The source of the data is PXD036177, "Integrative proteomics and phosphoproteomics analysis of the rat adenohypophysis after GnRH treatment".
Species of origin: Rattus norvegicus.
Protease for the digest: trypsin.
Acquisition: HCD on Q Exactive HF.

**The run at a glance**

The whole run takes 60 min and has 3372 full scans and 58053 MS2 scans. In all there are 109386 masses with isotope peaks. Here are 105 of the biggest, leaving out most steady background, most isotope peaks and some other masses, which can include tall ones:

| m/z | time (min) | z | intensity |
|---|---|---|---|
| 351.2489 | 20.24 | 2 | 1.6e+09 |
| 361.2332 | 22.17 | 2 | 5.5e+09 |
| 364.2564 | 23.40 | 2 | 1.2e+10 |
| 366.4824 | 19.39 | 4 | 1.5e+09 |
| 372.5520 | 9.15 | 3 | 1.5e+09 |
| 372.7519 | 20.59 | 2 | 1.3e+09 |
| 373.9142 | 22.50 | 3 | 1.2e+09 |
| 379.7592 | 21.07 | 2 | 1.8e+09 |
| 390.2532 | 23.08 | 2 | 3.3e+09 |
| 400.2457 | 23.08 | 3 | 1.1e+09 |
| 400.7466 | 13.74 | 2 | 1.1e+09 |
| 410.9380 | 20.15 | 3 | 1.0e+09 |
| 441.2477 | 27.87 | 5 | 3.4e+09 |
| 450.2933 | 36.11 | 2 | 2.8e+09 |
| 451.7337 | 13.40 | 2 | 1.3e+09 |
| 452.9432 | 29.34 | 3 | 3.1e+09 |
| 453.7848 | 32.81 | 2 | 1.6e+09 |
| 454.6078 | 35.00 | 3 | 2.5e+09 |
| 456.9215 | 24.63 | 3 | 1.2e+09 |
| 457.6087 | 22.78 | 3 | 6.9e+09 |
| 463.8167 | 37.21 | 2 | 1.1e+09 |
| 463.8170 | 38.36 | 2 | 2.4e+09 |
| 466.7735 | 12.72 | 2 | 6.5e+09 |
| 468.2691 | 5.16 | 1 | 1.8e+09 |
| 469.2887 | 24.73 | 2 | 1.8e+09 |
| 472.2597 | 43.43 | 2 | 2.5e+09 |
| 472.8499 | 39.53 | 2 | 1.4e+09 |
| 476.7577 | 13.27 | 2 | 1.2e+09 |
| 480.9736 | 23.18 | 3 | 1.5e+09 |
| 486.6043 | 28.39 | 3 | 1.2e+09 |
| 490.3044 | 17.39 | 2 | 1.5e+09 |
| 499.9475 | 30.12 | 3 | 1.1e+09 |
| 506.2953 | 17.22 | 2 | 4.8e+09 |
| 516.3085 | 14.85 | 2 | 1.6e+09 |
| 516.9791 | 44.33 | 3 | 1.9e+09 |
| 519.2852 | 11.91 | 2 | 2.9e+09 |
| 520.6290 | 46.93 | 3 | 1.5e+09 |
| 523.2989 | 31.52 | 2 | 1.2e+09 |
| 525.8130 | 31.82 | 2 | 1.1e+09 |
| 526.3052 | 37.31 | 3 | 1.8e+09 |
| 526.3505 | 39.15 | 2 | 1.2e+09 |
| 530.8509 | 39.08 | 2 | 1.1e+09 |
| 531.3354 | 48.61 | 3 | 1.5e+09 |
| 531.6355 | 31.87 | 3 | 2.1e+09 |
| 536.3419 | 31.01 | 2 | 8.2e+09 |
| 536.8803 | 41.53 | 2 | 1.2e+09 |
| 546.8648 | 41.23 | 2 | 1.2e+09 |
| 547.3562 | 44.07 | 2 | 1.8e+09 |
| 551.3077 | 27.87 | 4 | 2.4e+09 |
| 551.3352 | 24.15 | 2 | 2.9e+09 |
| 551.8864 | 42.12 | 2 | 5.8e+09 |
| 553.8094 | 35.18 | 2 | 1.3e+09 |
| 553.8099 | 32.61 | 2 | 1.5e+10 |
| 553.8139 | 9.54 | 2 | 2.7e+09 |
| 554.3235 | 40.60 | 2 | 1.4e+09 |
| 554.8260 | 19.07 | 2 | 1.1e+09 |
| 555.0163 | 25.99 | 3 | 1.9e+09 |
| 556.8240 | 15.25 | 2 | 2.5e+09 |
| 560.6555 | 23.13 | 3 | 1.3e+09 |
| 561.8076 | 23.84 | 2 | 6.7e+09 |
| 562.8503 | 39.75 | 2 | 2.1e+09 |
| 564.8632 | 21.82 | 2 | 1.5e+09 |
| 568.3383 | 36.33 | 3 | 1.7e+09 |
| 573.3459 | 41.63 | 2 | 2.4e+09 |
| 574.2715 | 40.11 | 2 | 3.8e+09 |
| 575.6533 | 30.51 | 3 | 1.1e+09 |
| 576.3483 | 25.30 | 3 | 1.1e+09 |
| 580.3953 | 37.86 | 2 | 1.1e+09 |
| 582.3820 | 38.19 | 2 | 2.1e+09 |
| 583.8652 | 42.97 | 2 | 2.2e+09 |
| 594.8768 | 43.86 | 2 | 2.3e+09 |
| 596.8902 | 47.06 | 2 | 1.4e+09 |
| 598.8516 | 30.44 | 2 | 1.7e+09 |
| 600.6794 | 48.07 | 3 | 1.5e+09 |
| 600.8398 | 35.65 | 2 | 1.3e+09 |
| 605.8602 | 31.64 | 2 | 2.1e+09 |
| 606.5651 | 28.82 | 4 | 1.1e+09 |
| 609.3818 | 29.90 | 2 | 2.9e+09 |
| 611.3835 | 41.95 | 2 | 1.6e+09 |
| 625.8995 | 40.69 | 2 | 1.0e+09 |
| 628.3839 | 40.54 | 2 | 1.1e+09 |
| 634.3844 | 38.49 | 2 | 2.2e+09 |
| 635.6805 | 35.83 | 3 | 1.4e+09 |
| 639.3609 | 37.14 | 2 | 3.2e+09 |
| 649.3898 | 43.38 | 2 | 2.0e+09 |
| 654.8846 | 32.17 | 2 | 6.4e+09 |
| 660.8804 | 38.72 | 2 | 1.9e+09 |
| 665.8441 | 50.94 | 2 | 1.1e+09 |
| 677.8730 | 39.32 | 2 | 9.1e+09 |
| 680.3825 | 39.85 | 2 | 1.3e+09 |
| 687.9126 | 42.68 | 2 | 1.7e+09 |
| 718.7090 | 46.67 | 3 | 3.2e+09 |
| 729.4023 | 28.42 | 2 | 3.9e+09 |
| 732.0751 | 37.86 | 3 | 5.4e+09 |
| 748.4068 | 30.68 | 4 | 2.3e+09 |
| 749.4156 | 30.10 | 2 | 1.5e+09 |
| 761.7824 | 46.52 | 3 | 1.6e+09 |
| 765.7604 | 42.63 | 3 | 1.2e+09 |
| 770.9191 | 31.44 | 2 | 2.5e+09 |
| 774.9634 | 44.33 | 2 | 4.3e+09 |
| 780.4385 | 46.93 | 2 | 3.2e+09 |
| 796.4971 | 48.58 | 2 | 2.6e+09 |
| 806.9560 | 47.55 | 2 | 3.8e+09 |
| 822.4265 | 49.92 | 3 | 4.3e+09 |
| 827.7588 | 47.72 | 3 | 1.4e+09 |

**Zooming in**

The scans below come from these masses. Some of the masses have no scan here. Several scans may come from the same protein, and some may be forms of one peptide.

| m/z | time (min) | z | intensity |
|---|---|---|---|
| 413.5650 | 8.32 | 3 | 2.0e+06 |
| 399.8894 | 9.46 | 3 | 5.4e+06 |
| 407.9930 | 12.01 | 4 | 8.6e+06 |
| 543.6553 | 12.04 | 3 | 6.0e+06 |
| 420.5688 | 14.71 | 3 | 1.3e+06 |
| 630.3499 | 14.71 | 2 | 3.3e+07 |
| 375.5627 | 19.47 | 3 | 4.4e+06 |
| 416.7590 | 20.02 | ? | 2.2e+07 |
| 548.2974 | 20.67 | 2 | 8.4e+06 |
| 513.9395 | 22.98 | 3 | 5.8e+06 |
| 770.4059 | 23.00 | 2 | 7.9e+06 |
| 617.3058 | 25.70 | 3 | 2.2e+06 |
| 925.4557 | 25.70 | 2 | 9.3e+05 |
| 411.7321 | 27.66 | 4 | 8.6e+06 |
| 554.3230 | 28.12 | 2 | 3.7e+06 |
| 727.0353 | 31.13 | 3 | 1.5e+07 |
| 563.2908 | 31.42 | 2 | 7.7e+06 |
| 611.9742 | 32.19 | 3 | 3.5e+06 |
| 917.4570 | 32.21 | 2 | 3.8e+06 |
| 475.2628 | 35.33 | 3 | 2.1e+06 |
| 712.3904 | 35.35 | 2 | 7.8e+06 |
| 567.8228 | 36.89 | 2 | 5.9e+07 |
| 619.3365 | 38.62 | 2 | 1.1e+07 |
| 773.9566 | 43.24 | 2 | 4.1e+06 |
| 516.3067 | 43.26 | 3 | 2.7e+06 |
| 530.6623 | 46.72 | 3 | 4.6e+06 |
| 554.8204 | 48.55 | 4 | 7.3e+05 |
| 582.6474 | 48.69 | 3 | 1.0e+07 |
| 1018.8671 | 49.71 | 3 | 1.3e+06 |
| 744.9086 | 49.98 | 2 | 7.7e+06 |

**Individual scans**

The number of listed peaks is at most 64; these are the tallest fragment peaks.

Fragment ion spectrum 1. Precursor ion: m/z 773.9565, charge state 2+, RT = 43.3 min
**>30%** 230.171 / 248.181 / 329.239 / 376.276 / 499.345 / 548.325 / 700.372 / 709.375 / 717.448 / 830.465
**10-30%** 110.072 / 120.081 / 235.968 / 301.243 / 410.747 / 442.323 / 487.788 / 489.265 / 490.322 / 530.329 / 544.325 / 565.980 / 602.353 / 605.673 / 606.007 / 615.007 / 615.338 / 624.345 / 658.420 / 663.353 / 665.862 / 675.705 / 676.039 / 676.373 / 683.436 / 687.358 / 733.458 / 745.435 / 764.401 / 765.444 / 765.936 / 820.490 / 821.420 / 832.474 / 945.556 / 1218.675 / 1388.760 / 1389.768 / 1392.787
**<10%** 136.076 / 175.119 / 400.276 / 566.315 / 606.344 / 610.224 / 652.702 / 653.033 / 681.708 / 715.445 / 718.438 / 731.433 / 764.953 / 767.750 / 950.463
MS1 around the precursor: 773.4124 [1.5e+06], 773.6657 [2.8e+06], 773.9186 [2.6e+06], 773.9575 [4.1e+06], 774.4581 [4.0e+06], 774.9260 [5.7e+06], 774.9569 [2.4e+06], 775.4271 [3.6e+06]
Ranked matches:
* [+229.1629]-VC[+57.0215]ILDGGINK[+229.1629] - 99%
Source protein: TBC1 domain containing kinase (Tbck, A0ABK0M685)
What each peak is:
m/z 376.276: y1
m/z 490.322: y2
m/z 717.448: y5
m/z 832.474: y6
m/z 945.556: y7
m/z 1218.675: y9
m/z 329.239: b1
m/z 489.265: b2
m/z 602.353: b3
m/z 715.445: b4
m/z 830.465: b5
m/z 301.243: a1
m/z 764.953: parent-H2O²⁺
m/z 765.444: parent-NH3²⁺
m/z 230.171: tag ion

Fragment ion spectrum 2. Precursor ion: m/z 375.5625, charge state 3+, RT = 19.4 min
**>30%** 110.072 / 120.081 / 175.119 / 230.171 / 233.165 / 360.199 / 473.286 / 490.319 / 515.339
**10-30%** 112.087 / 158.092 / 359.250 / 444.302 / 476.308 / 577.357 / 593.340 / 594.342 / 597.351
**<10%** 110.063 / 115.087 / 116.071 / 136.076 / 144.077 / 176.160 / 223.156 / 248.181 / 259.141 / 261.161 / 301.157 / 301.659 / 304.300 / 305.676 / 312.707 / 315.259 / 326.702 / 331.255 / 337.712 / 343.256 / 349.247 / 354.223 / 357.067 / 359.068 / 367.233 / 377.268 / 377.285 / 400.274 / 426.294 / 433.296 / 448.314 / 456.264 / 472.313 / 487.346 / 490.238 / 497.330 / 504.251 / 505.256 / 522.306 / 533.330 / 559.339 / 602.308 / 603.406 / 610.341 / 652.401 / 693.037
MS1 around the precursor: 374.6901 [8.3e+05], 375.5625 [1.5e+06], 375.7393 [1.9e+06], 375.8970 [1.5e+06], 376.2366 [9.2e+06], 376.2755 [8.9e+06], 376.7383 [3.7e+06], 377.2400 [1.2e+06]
Ranked matches:
* [+229.1629]-LTAHLGQR - 99%
Source protein: TBC1 domain family member 2A (Tbc1d2, B5DFA1)
What each peak is:
m/z 175.119: y1
m/z 360.199: y3
m/z 473.286: y4
m/z 610.341: y5
m/z 305.676: y5²⁺
m/z 343.256: b1
m/z 444.302: b2
m/z 515.339: b3
m/z 652.401: b4
m/z 326.702: b4²⁺
m/z 158.092: y1-NH3
m/z 456.264: y4-NH3
m/z 426.294: b2-H2O
m/z 497.330: b3-H2O
m/z 315.259: a1
m/z 487.346: a3
m/z 110.072: imm(H)
m/z 112.087: imm(R-NH3)
m/z 230.171: tag ion

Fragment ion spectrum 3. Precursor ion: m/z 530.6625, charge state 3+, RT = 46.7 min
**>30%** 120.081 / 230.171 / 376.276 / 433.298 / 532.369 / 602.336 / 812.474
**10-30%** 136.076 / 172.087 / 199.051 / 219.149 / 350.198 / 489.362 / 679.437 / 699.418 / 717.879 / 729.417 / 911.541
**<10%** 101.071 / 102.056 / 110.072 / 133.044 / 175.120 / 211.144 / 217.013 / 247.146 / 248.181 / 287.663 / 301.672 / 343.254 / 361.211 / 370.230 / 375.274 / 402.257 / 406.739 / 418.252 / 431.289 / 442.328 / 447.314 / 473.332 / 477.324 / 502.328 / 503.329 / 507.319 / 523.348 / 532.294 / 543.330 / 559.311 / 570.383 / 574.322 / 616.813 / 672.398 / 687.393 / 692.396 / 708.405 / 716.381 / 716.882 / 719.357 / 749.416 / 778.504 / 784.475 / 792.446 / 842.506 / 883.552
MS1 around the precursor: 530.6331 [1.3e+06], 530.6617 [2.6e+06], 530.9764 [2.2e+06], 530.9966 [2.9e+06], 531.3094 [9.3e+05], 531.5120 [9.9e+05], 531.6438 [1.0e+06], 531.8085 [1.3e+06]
Ranked matches:
* [+229.1629]-ATEAPLVFVGK[+229.1629] - 99%
Source protein: Cytosol aminopeptidase (Lap3, Q68FS4)
What each peak is:
m/z 376.276: y1
m/z 433.298: y2
m/z 532.369: y3
m/z 679.437: y4
m/z 778.504: y5
m/z 402.257: b2
m/z 602.336: b4
m/z 812.474: b6
m/z 911.541: b7
m/z 784.475: a6
m/z 883.552: a7
m/z 211.144: int. PL
m/z 219.149: int. VF-CO
m/z 247.146: int. VF
m/z 102.056: imm(E)
m/z 120.081: imm(F)
m/z 230.171: tag ion

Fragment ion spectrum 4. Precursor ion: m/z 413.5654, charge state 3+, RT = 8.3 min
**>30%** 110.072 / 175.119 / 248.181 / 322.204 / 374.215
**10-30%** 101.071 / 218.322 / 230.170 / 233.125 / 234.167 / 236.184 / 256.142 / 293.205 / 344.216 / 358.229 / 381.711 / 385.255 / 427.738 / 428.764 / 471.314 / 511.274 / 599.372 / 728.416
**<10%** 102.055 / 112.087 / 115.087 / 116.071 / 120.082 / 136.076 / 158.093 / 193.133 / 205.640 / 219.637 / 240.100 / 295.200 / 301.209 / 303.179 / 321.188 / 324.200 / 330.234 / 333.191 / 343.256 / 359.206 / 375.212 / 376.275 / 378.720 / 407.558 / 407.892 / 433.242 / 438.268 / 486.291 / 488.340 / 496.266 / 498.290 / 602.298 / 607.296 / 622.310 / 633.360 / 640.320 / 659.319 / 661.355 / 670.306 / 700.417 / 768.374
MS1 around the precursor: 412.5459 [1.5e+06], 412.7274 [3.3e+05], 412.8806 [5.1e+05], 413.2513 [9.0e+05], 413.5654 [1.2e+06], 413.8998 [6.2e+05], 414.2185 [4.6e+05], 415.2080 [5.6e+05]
Ranked matches:
* [+229.1629]-QLQEHAQR - 99%
Source protein: Zinc finger and BTB domain containing 1 (Zbtb1, Q672J3)
What each peak is:
m/z 175.119: y1
m/z 303.179: y2
m/z 374.215: y3
m/z 511.274: y4
m/z 256.142: y4²⁺
m/z 640.320: y5
m/z 768.374: y6
m/z 358.229: b1
m/z 471.314: b2
m/z 599.372: b3
m/z 728.416: b4
m/z 433.242: b5²⁺
m/z 158.093: y1-NH3
m/z 622.310: y5-H2O
m/z 330.234: a1
m/z 700.417: a4
m/z 407.558: parent-H2O³⁺
m/z 407.892: parent-NH3³⁺
m/z 101.071: imm(Q)
m/z 102.055: imm(E)
m/z 110.072: imm(H)
m/z 112.087: imm(R-NH3)
m/z 230.170: tag ion

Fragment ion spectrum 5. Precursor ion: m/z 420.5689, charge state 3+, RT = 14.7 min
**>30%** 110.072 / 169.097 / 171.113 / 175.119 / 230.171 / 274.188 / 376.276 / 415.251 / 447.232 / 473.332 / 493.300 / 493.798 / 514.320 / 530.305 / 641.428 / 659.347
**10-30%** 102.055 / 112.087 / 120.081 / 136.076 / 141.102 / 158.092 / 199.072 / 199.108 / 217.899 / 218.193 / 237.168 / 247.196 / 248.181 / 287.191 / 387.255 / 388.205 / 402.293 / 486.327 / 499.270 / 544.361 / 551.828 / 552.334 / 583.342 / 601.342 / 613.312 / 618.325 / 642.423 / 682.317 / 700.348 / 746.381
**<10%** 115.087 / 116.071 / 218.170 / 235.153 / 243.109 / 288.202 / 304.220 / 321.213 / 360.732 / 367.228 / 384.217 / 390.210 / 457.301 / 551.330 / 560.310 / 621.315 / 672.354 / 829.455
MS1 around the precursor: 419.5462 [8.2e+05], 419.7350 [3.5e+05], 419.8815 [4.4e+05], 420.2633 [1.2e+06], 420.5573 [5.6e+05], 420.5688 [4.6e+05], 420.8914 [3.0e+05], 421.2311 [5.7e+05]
Ranked matches:
* [+229.1629]-GQVSEGGQLR - 99%
Source protein: Sorting nexin-27 (Snx27, Q8K4V4)
What each peak is:
m/z 175.119: y1
m/z 288.202: y2
m/z 530.305: y5
m/z 659.347: y6
m/z 746.381: y7
m/z 287.191: b1
m/z 415.251: b2
m/z 514.320: b3
m/z 158.092: y1-NH3
m/z 583.342: b4-H2O
m/z 387.255: a2
m/z 486.327: a3
m/z 243.109: int. GGQ
m/z 102.055: imm(E)
m/z 112.087: imm(R-NH3)
m/z 230.171: tag ion

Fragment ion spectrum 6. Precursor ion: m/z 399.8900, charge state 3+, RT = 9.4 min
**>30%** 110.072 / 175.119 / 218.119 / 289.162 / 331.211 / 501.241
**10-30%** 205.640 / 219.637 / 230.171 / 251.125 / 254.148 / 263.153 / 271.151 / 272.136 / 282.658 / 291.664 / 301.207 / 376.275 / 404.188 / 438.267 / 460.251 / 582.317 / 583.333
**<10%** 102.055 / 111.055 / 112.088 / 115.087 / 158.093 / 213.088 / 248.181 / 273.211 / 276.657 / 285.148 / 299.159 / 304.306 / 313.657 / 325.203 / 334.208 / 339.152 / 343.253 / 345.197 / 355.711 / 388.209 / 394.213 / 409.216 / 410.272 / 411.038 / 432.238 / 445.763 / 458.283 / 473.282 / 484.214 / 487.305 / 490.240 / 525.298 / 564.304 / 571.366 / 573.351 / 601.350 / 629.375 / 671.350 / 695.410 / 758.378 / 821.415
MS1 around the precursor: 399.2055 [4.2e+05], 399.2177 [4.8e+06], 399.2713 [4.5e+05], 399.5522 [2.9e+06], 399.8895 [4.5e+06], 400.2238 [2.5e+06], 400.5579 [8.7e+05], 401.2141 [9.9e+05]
Ranked matches:
* [+229.1629]-AHSGLPDNR as its M+2 isotope - 90%
Source protein: Vir like m6A methyltransferase associated (Virma, D3ZKC9)
What each peak is:
m/z 175.119: y1
m/z 289.162: y2
m/z 404.188: y3
m/z 501.241: y4
m/z 251.125: y4²⁺
m/z 671.350: y6
m/z 758.378: y7
m/z 301.207: b1
m/z 438.267: b2
m/z 219.637: b2²⁺
m/z 525.298: b3
m/z 263.153: b3²⁺
m/z 582.317: b4
m/z 291.664: b4²⁺
m/z 695.410: b5
m/z 158.093: y1-NH3
m/z 271.151: y2-H2O
m/z 272.136: y2-NH3
m/z 484.214: y4-NH3
m/z 254.148: b3-H2O²⁺
m/z 564.304: b4-H2O
m/z 282.658: b4-H2O²⁺
m/z 273.211: a1
m/z 410.272: a2
m/z 213.088: int. PD
m/z 110.072: imm(H)
m/z 112.088: imm(R-NH3)
m/z 230.171: tag ion

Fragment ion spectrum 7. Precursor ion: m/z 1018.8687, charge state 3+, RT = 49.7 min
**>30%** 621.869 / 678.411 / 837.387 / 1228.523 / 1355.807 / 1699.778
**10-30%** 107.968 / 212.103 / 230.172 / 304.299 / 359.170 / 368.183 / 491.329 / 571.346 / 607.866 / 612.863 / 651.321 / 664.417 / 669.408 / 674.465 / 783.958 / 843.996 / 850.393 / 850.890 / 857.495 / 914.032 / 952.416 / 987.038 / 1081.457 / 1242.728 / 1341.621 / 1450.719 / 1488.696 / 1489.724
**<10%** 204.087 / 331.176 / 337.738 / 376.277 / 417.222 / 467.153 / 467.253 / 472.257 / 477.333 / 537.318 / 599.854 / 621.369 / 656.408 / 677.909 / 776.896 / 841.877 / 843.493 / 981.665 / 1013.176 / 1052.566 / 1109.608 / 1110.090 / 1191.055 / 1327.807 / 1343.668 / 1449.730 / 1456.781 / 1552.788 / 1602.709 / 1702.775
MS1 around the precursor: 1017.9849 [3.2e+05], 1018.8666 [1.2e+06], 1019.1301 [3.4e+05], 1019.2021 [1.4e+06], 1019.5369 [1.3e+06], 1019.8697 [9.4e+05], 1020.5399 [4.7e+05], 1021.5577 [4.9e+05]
Ranked matches:
* [+229.1629]-SK[+229.1629]PPIC[+57.0215]TLPNFLFEDGESFGQGR - 99%
Source protein: TBC1 domain containing kinase (Tbck, A0ABK0M685)
What each peak is:
m/z 417.222: y4
m/z 651.321: y6
m/z 837.387: y8
m/z 952.416: y9
m/z 1081.457: y10
m/z 1228.523: y11
m/z 1341.621: y12
m/z 1488.696: y13
m/z 1602.709: y14
m/z 1699.778: y15
m/z 850.393: y15²⁺
m/z 1191.055: y21²⁺
m/z 674.465: b2
m/z 337.738: b2²⁺
m/z 981.665: b5
m/z 491.329: b5²⁺
m/z 571.346: b6²⁺
m/z 1242.728: b7
m/z 621.869: b7²⁺
m/z 1355.807: b8
m/z 678.411: b8²⁺
m/z 783.958: b10²⁺
m/z 857.495: b11²⁺
m/z 914.032: b12²⁺
m/z 1109.608: b15²⁺
m/z 841.877: y15-NH3²⁺
m/z 612.863: b7-H2O²⁺
m/z 669.408: b8-H2O²⁺
m/z 1013.176: parent-NH3³⁺
m/z 212.103: int. PN
m/z 359.170: int. PNF
m/z 472.257: int. LPNF
m/z 230.172: tag ion
m/z 850.890: y15²⁺ isotope

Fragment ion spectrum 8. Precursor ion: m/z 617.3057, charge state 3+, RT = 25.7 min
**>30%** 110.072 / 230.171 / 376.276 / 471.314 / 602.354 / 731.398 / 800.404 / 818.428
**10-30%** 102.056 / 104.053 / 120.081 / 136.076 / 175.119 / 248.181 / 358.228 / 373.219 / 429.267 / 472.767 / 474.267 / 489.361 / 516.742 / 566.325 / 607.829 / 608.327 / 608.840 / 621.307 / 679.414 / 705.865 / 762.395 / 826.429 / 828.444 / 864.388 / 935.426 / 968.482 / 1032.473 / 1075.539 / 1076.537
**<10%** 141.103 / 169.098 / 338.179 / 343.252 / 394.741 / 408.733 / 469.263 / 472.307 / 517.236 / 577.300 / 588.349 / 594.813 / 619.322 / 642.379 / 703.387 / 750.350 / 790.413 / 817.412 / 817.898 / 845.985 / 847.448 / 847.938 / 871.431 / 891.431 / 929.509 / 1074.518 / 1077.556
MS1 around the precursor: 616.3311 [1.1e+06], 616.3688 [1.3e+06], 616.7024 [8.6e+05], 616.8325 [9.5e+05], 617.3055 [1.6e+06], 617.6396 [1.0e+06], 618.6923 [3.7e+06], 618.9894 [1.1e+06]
Ranked matches:
* [+229.1629]-QLMESPANEM[+15.9949]TPTR - 99%
Source protein: Cytosol aminopeptidase (Lap3, Q68FS4)
What each peak is:
m/z 175.119: y1
m/z 373.219: y3
m/z 474.267: y4
m/z 621.307: y5
m/z 750.350: y6
m/z 864.388: y7
m/z 935.426: y8
m/z 1032.473: y9
m/z 516.742: y9²⁺
m/z 358.228: b1
m/z 471.314: b2
m/z 602.354: b3
m/z 731.398: b4
m/z 818.428: b5
m/z 871.431: y8-CH4SO
m/z 968.482: y9-CH4SO
m/z 102.056: imm(E)
m/z 104.053: imm(M)
m/z 230.171: tag ion

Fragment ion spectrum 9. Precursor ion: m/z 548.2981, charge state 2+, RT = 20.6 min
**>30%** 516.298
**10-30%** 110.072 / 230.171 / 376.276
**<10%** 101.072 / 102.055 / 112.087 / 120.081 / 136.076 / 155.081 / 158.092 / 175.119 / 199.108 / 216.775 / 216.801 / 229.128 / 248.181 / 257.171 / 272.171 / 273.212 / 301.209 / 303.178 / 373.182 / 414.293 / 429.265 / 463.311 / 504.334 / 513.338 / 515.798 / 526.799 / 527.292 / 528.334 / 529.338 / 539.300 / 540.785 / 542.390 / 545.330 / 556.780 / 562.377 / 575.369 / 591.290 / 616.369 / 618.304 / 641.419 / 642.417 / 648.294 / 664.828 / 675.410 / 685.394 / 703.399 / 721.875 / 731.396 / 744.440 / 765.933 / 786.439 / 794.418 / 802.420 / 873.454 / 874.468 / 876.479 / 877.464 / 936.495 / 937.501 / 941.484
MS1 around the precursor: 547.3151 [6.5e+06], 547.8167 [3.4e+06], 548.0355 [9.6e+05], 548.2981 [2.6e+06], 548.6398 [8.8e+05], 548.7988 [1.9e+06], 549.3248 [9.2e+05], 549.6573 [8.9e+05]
Ranked matches:
* [+229.1629]-ALMASM[+15.9949]AR - 90%
Source protein: Melanoma-associated antigen D1 (Maged2, A0A0G2K8U1)
What each peak is:
m/z 175.119: y1
m/z 301.209: b1
m/z 414.293: b2
m/z 545.330: b3
m/z 616.369: b4
m/z 703.399: b5
m/z 158.092: y1-NH3
m/z 229.128: y2-NH3
m/z 618.304: y6-CH4SO
m/z 685.394: b5-H2O
m/z 786.439: b6-CH4SO
m/z 273.212: a1
m/z 675.410: a5
m/z 516.298: parent-CH4SO²⁺
m/z 539.300: parent-H2O²⁺
m/z 112.087: imm(R-NH3)
m/z 230.171: tag ion

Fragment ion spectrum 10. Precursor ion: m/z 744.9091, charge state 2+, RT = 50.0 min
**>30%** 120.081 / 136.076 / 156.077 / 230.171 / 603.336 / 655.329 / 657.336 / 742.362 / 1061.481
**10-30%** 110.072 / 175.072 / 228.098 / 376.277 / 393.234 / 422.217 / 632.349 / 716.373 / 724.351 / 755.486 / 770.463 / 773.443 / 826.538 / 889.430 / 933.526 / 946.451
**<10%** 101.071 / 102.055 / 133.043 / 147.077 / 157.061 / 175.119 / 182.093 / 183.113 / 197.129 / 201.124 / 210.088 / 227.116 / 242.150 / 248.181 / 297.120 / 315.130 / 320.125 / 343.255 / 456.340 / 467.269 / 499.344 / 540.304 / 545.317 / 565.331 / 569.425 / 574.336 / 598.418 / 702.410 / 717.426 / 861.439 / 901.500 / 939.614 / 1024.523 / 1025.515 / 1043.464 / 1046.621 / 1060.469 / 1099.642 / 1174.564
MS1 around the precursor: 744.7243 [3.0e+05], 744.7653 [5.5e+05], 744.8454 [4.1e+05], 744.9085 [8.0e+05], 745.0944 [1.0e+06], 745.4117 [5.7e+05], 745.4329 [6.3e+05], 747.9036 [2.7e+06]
Ranked matches:
* [+229.1629]-LILADALC[+57.0215]YAH - 95%
Source protein: Cytosol aminopeptidase (Lap3, Q68FS4)
What each peak is:
m/z 156.077: y1
m/z 227.116: y2
m/z 343.255: b1
m/z 456.340: b2
m/z 569.425: b3
m/z 755.486: b5
m/z 826.538: b6
m/z 939.614: b7
m/z 1099.642: b8
m/z 110.072: imm(H)
m/z 133.043: imm(C(cam))
m/z 136.076: imm(Y)
m/z 230.171: tag ion

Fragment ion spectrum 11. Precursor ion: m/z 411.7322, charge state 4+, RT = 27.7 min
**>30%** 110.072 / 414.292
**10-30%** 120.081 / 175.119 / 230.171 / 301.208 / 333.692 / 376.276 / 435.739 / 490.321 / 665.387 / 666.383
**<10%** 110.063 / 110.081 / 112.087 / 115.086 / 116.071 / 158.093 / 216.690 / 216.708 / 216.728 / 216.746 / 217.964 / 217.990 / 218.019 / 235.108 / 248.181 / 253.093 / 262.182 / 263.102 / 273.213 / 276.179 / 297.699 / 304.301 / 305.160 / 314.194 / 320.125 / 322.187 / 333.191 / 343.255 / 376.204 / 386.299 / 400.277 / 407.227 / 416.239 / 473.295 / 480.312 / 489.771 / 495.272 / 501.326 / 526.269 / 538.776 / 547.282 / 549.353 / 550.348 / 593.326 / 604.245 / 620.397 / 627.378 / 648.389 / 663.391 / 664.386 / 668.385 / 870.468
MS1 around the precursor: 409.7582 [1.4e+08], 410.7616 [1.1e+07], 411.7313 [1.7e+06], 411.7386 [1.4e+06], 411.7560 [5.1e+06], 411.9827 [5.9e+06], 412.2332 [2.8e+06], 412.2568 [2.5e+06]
Ranked matches:
* [+229.1629]-AIHDFGFHNK[+229.1629] - 99%
Source protein: Annexin A10 (Anxa10, A0ABK0L9T9)
What each peak is:
m/z 376.276: y1
m/z 490.321: y2
m/z 627.378: y3
m/z 314.194: y3²⁺
m/z 416.239: y5²⁺
m/z 489.771: y6²⁺
m/z 547.282: y7²⁺
m/z 301.208: b1
m/z 414.292: b2
m/z 276.179: b3²⁺
m/z 666.383: b4
m/z 333.692: b4²⁺
m/z 407.227: b5²⁺
m/z 870.468: b6
m/z 435.739: b6²⁺
m/z 473.295: y2-NH3
m/z 538.776: y7-NH3²⁺
m/z 273.213: a1
m/z 386.299: a2
m/z 235.108: int. DF-CO
m/z 253.093: int. HD
m/z 263.102: int. DF
m/z 320.125: int. DFG
m/z 110.072: imm(H)
m/z 120.081: imm(F)
m/z 230.171: tag ion

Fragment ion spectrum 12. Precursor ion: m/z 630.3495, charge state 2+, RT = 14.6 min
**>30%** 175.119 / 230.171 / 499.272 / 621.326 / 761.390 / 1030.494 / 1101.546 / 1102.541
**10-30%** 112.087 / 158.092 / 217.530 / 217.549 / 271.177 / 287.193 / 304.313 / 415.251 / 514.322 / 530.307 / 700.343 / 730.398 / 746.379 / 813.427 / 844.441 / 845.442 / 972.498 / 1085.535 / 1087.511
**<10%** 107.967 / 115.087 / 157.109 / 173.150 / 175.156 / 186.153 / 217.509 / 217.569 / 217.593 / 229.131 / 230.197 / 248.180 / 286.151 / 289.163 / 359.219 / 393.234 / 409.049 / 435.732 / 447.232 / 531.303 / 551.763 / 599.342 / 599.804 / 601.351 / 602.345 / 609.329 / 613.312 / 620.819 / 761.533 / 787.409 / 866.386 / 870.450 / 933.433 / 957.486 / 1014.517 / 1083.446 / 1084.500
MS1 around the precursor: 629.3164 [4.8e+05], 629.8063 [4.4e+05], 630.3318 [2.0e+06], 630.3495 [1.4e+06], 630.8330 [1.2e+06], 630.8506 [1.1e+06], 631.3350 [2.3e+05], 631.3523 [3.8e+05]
Same neutral mass as scan 5, in a different charge state and at about the same time. Recurring here: scan 5's b1, b2, b3, y1, y5 and y7.
Ranked matches:
* [+229.1629]-GQVSEGGQLR - 99%
Source protein: Sorting nexin-27 (Snx27, Q8K4V4)
What each peak is:
m/z 175.119: y1
m/z 530.307: y5
m/z 746.379: y7
m/z 845.442: y8
m/z 287.193: b1
m/z 415.251: b2
m/z 514.322: b3
m/z 601.351: b4
m/z 730.398: b5
m/z 787.409: b6
m/z 844.441: b7
m/z 972.498: b8
m/z 157.109: y1-H2O
m/z 158.092: y1-NH3
m/z 271.177: y2-NH3
m/z 112.087: imm(R-NH3)
m/z 230.171: tag ion

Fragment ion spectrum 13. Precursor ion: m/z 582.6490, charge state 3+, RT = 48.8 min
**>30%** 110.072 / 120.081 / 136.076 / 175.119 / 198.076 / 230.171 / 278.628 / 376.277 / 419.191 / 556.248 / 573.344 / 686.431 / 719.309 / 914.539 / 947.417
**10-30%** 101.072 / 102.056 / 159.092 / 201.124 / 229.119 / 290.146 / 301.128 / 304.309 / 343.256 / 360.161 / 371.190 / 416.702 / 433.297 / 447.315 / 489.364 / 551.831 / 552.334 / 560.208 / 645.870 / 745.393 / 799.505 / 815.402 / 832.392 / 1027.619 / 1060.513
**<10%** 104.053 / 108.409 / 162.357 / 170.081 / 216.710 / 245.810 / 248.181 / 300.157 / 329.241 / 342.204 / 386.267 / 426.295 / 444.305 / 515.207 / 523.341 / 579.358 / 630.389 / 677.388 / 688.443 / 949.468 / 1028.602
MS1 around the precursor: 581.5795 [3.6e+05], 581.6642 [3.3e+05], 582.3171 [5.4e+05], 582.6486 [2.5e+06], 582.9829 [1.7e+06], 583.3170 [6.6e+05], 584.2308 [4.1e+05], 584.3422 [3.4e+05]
Ranked matches:
* [+229.1629]-LTELLDLYHEDR - 99%
Source protein: Vir like m6A methyltransferase associated (Virma, D3ZKC9)
What each peak is:
m/z 175.119: y1
m/z 290.146: y2
m/z 419.191: y3
m/z 556.248: y4
m/z 278.628: y4²⁺
m/z 719.309: y5
m/z 360.161: y5²⁺
m/z 832.392: y6
m/z 416.702: y6²⁺
m/z 947.417: y7
m/z 1060.513: y8
m/z 343.256: b1
m/z 444.305: b2
m/z 573.344: b3
m/z 686.431: b4
m/z 799.505: b5
m/z 914.539: b6
m/z 1027.619: b7
m/z 426.295: b2-H2O
m/z 201.124: int. LD-CO
m/z 229.119: int. LD
m/z 301.128: int. YH
m/z 342.204: int. LLD
m/z 102.056: imm(E)
m/z 110.072: imm(H)
m/z 136.076: imm(Y)
m/z 230.171: tag ion

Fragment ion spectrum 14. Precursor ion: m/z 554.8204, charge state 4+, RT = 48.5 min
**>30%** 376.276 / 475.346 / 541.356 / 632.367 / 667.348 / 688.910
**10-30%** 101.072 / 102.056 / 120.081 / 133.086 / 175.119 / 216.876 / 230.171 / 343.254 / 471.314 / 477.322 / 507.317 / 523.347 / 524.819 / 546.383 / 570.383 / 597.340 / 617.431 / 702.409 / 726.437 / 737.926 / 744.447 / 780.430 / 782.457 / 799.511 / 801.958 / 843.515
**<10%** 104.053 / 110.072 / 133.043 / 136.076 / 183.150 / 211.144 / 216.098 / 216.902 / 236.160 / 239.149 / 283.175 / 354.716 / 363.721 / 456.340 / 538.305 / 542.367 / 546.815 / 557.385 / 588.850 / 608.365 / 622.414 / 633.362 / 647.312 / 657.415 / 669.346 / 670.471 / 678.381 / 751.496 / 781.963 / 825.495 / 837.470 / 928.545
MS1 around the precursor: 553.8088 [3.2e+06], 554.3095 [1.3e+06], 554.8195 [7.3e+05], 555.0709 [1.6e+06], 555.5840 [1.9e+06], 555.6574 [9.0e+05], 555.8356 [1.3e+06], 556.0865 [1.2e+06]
Ranked matches:
* [+229.1629]-IPTPLNTSGVQVIC[+57.0215]MK[+229.1629] - 90%
Source protein: AP-2 complex subunit mu (Ap2m1, P84092)
What each peak is:
m/z 376.276: y1
m/z 507.317: y2
m/z 667.348: y3
m/z 780.430: y4
m/z 343.254: b1
m/z 541.356: b3
m/z 751.496: b5
m/z 523.347: b3-H2O
m/z 101.072: imm(Q)
m/z 104.053: imm(M)
m/z 133.043: imm(C(cam))
m/z 230.171: tag ion
Probable second peptide in the scan: [+229.1629]-LITLEEEMTK[+229.1629] (3+), giving b2 456.340, y2 477.322, b3 557.385, y3 608.365, b4 670.471, b5 799.511

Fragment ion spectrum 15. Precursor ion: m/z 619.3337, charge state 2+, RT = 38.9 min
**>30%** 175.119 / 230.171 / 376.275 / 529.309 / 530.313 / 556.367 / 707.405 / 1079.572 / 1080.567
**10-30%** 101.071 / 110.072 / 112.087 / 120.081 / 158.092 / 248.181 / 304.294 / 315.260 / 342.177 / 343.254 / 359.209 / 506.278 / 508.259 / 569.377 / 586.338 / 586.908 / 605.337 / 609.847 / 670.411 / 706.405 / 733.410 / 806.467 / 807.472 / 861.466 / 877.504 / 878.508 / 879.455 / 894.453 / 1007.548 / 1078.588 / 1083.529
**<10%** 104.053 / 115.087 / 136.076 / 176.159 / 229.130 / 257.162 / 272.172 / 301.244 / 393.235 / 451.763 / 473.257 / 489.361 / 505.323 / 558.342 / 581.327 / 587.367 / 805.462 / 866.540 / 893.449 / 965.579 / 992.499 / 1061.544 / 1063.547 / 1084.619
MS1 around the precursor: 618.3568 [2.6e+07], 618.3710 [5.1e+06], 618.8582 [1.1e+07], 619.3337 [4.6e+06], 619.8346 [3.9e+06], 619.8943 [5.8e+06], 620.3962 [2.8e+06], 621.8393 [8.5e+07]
Ranked matches:
* [+229.1629]-ENIFQMAR - 99%
Source protein: Sorting nexin-27 (Snx27, Q8K4V4)
What each peak is:
m/z 175.119: y1
m/z 879.455: y7
m/z 359.209: b1
m/z 473.257: b2
m/z 586.338: b3
m/z 733.410: b4
m/z 861.466: b5
m/z 992.499: b6
m/z 1063.547: b7
m/z 158.092: y1-NH3
m/z 229.130: y2-NH3
m/z 558.342: a3
m/z 101.071: imm(Q)
m/z 104.053: imm(M)
m/z 112.087: imm(R-NH3)
m/z 120.081: imm(F)
m/z 230.171: tag ion

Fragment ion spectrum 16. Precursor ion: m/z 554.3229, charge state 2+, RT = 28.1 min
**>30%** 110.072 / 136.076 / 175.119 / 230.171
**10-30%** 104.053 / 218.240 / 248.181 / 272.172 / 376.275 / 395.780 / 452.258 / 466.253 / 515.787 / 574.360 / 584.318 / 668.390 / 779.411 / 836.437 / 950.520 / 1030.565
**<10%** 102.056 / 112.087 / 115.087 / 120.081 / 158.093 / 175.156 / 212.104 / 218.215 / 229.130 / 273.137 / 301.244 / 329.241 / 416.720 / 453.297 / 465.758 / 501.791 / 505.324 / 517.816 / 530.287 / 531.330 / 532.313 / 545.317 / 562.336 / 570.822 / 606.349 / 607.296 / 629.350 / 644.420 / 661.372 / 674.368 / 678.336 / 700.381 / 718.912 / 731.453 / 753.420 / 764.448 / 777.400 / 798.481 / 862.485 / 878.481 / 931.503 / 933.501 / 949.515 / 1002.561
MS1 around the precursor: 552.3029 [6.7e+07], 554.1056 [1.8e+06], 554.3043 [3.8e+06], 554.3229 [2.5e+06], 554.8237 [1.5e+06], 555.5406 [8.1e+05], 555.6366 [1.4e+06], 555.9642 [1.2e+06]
Ranked matches:
* [+229.1629]-VTTISMAR - 99%
Source protein: Vir like m6A methyltransferase associated (Virma, D3ZKC9)
What each peak is:
m/z 175.119: y1
m/z 779.411: y7
m/z 329.241: b1
m/z 531.330: b3
m/z 644.420: b4
m/z 731.453: b5
m/z 862.485: b6
m/z 158.093: y1-NH3
m/z 229.130: y2-NH3
m/z 301.244: a1
m/z 545.317: parent-H2O²⁺
m/z 104.053: imm(M)
m/z 112.087: imm(R-NH3)
m/z 230.171: tag ion

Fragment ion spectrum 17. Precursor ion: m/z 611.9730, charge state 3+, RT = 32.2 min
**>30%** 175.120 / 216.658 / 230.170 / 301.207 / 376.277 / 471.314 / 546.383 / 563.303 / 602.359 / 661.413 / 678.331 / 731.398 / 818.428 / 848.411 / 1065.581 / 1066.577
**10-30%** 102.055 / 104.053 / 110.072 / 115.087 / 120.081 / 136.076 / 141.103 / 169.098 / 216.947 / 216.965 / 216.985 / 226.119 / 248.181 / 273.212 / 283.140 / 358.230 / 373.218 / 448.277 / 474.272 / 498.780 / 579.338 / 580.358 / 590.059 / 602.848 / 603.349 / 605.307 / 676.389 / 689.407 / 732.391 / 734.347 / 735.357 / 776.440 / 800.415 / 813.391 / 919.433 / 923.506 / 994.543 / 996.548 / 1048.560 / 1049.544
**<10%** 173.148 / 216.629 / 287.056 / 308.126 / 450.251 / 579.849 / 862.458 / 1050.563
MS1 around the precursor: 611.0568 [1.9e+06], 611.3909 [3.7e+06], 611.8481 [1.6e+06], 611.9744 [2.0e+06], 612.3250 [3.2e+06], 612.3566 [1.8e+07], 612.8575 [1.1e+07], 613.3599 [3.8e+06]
Relative to scan 8, the neutral mass is about 16.00 Da lighter. Recurring here: that scan's b1, b2, b3, b4, b5, y1, y3 and y4. Shifted by that mass: scan 8's y5 to 605.307, y6 to 734.347, y8 to 919.433.
Ranked matches:
* [+229.1629]-QLMESPANEMTPTR - 99%
Source protein: Cytosol aminopeptidase (Lap3, Q68FS4)
What each peak is:
m/z 175.120: y1
m/z 373.218: y3
m/z 474.272: y4
m/z 605.307: y5
m/z 734.347: y6
m/z 919.433: y8
m/z 358.230: b1
m/z 471.314: b2
m/z 602.359: b3
m/z 731.398: b4
m/z 818.428: b5
m/z 800.415: b5-H2O
m/z 102.055: imm(E)
m/z 104.053: imm(M)
m/z 230.170: tag ion

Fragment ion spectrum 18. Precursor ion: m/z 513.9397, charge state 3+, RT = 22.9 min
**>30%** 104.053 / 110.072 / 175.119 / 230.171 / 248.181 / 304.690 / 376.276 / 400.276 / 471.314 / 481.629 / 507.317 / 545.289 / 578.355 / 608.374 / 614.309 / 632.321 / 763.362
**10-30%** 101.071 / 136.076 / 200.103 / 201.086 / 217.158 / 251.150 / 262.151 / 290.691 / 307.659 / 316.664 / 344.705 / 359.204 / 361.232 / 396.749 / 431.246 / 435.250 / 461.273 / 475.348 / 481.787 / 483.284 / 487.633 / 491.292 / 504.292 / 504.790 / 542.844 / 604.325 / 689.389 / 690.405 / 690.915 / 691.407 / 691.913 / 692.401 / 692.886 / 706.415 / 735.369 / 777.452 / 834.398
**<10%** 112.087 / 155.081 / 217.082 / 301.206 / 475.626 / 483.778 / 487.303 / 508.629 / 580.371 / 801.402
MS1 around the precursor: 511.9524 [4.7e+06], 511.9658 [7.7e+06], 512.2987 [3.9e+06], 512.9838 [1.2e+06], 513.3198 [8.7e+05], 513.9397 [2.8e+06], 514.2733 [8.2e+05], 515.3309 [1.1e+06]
Ranked matches:
* [+229.1629]-SNNSMAQAMK[+229.1629] - 99%
Source protein: Charged multivesicular body protein 2A (Chmp2a, A0A8I5ZY10)
What each peak is:
m/z 376.276: y1
m/z 507.317: y2
m/z 578.355: y3
m/z 706.415: y4
m/z 777.452: y5
m/z 431.246: b2
m/z 545.289: b3
m/z 632.321: b4
m/z 763.362: b5
m/z 834.398: b6
m/z 689.389: y4-NH3
m/z 614.309: b4-H2O
m/z 604.325: a4
m/z 735.369: a5
m/z 101.071: imm(Q)
m/z 104.053: imm(M)
m/z 230.171: tag ion

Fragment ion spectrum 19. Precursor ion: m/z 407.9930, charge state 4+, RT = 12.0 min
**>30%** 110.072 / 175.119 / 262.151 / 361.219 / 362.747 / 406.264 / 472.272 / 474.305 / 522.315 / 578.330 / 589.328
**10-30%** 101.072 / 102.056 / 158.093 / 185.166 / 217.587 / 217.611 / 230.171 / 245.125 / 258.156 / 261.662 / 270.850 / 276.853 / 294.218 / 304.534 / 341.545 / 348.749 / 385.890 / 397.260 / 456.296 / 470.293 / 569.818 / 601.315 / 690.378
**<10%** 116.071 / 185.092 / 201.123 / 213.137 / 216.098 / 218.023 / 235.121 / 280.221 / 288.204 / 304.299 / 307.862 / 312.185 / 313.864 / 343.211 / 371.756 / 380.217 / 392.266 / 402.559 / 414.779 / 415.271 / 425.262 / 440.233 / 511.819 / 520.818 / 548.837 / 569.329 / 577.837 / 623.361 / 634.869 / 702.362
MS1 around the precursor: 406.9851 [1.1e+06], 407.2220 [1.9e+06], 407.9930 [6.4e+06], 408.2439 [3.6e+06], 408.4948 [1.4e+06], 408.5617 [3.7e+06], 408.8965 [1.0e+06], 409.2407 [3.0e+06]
Ranked matches:
* [+229.1629]-K[+229.1629]HSQTDLVSR - 99%
Source protein: Tumor protein p53-inducible protein 11 (Tp53i11, B3DMA0)
What each peak is:
m/z 175.119: y1
m/z 262.151: y2
m/z 361.219: y3
m/z 474.305: y4
m/z 589.328: y5
m/z 690.378: y6
m/z 294.218: b1²⁺
m/z 362.747: b2²⁺
m/z 406.264: b3²⁺
m/z 470.293: b4²⁺
m/z 313.864: b4³⁺
m/z 520.818: b5²⁺
m/z 578.330: b6²⁺
m/z 385.890: b6³⁺
m/z 634.869: b7²⁺
m/z 158.093: y1-NH3
m/z 245.125: y2-NH3
m/z 343.211: y3-H2O
m/z 456.296: y4-H2O
m/z 397.260: b3-H2O²⁺
m/z 569.329: b6-H2O²⁺
m/z 569.818: b6-NH3²⁺
m/z 216.098: int. SQ
m/z 101.072: imm(Q)
m/z 110.072: imm(H)
m/z 230.171: tag ion
Probable second peptide in the scan: [+229.1629]-NQETPHLR (3+), giving y2 288.204, y3 425.262, b2 472.272, y4 522.315, b3 601.315, y5 623.361, b4 702.362

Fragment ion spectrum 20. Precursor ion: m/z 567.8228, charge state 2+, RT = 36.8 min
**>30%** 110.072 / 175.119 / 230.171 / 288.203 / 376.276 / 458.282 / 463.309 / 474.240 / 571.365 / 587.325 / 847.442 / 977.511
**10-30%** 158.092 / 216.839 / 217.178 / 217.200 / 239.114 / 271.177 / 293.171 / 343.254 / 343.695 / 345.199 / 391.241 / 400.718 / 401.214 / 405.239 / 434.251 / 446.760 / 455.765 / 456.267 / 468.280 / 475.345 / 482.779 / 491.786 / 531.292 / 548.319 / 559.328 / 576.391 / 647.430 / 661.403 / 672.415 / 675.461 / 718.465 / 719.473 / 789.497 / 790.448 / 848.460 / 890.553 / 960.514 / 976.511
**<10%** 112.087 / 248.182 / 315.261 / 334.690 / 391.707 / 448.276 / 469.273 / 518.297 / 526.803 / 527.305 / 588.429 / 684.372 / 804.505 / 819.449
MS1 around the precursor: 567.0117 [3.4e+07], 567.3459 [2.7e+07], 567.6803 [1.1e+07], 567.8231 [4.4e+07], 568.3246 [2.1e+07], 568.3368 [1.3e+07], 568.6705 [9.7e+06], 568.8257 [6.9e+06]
Ranked matches:
* [+229.1629]-DEIPYLR - 55%
* [+229.1629]-DELPYLR - 40%
Source protein: Cytosol aminopeptidase (Lap3, Q68FS4) (or a close relative)
What each peak is, assuming the first:
m/z 175.119: y1
m/z 288.203: y2
m/z 548.319: y4
m/z 661.403: y5
m/z 790.448: y6
m/z 345.199: b1
m/z 474.240: b2
m/z 587.325: b3
m/z 684.372: b4
m/z 847.442: b5
m/z 960.514: b6
m/z 158.092: y1-NH3
m/z 271.177: y2-NH3
m/z 531.292: y4-NH3
m/z 559.328: a3
m/z 819.449: a5
m/z 112.087: imm(R-NH3)
m/z 230.171: tag ion
Probable second peptide in the scan: [+229.1629]-LLDTHTAAALSK[+229.1629] (3+), giving y1 376.276, y2 463.309, b3 571.365, y3 576.391, y4 647.430, b4 672.415, y5 718.465, y7 890.553

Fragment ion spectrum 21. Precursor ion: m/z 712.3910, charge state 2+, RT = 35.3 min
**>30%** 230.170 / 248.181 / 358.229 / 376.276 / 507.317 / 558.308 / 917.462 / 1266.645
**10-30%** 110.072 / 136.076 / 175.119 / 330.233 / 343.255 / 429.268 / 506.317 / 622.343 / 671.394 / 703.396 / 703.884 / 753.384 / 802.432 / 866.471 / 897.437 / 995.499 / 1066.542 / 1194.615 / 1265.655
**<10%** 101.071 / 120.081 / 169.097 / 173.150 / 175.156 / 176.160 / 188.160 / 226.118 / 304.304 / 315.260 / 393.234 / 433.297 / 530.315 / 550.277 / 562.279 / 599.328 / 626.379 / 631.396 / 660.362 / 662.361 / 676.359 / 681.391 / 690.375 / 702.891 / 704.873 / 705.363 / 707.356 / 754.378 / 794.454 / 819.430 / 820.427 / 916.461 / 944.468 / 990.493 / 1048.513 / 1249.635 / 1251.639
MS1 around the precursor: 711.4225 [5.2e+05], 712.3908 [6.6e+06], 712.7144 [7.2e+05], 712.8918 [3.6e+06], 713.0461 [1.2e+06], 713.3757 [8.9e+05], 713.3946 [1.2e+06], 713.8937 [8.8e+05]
Ranked matches:
* [+229.1629]-QAEIMDMK[+229.1629] - 99%
Source protein: Charged multivesicular body protein 2A (Chmp2a, A0A8I5ZY10)
What each peak is:
m/z 376.276: y1
m/z 507.317: y2
m/z 622.343: y3
m/z 753.384: y4
m/z 866.471: y5
m/z 995.499: y6
m/z 1066.542: y7
m/z 358.229: b1
m/z 429.268: b2
m/z 558.308: b3
m/z 671.394: b4
m/z 802.432: b5
m/z 917.462: b6
m/z 330.233: a1
m/z 530.315: a3
m/z 101.071: imm(Q)
m/z 230.170: tag ion

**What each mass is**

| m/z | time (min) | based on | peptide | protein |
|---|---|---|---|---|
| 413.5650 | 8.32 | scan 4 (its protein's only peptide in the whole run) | [+229.1629]-QLQEHAQR | Zbtb1 (rests on one peptide) |
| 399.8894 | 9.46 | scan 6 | [+229.1629]-AHSGLPDNR as its M+2 isotope | Virma |
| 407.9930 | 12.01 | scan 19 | [+229.1629]-K[+229.1629]HSQTDLVSR | Tp53i11 |
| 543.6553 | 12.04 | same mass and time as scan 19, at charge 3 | [+229.1629]-K[+229.1629]HSQTDLVSR | Tp53i11 |
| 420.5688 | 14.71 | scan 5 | [+229.1629]-GQVSEGGQLR | Snx27 |
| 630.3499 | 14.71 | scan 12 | [+229.1629]-GQVSEGGQLR | Snx27 |
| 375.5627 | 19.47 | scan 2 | [+229.1629]-LTAHLGQR | Tbc1d2 |
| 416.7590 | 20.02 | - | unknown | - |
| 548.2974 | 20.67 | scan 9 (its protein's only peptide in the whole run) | [+229.1629]-ALMASM[+15.9949]AR | Maged2 (rests on one peptide) |
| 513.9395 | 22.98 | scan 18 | [+229.1629]-SNNSMAQAMK[+229.1629] | Chmp2a |
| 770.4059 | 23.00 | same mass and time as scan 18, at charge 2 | [+229.1629]-SNNSMAQAMK[+229.1629] | Chmp2a |
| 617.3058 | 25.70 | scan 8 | [+229.1629]-QLMESPANEM[+15.9949]TPTR | Lap3 |
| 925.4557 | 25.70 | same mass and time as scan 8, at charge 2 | [+229.1629]-QLMESPANEM[+15.9949]TPTR | Lap3 |
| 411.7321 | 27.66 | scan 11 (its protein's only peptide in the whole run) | [+229.1629]-AIHDFGFHNK[+229.1629] | Anxa10 (rests on one peptide) |
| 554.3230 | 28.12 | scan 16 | [+229.1629]-VTTISMAR | Virma |
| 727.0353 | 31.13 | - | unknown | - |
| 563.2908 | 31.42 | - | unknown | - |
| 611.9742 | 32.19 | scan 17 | [+229.1629]-QLMESPANEMTPTR | Lap3 |
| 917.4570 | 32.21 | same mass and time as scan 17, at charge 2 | [+229.1629]-QLMESPANEMTPTR | Lap3 |
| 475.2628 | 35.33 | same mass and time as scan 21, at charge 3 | [+229.1629]-QAEIMDMK[+229.1629] | Chmp2a |
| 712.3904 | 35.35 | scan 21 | [+229.1629]-QAEIMDMK[+229.1629] | Chmp2a |
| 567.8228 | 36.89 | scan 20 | [+229.1629]-DEIPYLR (I or L uncertain) | Lap3 (or a close relative) |
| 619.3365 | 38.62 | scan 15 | [+229.1629]-ENIFQMAR | Snx27 |
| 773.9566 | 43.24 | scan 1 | [+229.1629]-VC[+57.0215]ILDGGINK[+229.1629] | Tbck |
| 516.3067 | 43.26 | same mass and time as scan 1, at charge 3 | [+229.1629]-VC[+57.0215]ILDGGINK[+229.1629] | Tbck |
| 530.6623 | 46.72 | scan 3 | [+229.1629]-ATEAPLVFVGK[+229.1629] | Lap3 |
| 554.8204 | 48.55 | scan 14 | [+229.1629]-IPTPLNTSGVQVIC[+57.0215]MK[+229.1629] | Ap2m1 |
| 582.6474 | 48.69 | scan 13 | [+229.1629]-LTELLDLYHEDR | Virma |
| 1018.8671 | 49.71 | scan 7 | [+229.1629]-SK[+229.1629]PPIC[+57.0215]TLPNFLFEDGESFGQGR | Tbck |
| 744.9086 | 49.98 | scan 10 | [+229.1629]-LILADALC[+57.0215]YAH | Lap3 |

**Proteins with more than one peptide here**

- Scans 1 and 7: 2 peptides of TBC1 domain containing kinase (Tbck, A0ABK0M685). These scans cover residues 348-370 and 899-908 of its 922 residues.
- Scans 3, 8, 10, 17 and 20: 4 peptides of Cytosol aminopeptidase (Lap3, Q68FS4). These scans cover residues 201-214, 272-282, 369-379 and 490-496 of its 519 residues. 1 of the peptides could also come from a close relative.
- Scans 5, 12 and 15: 2 peptides of Sorting nexin-27 (Snx27, Q8K4V4). These scans cover residues 57-66 and 524-531 of its 539 residues.
- Scans 6, 13 and 16: 3 peptides of Vir like m6A methyltransferase associated (Virma, D3ZKC9). These scans cover residues 175-183, 511-522 and 1125-1132 of its 1931 residues.
- Scans 18 and 21: 2 peptides of Charged multivesicular body protein 2A (Chmp2a, A0A8I5ZY10). These scans cover residues 95-104 and 157-164 of its 247 residues.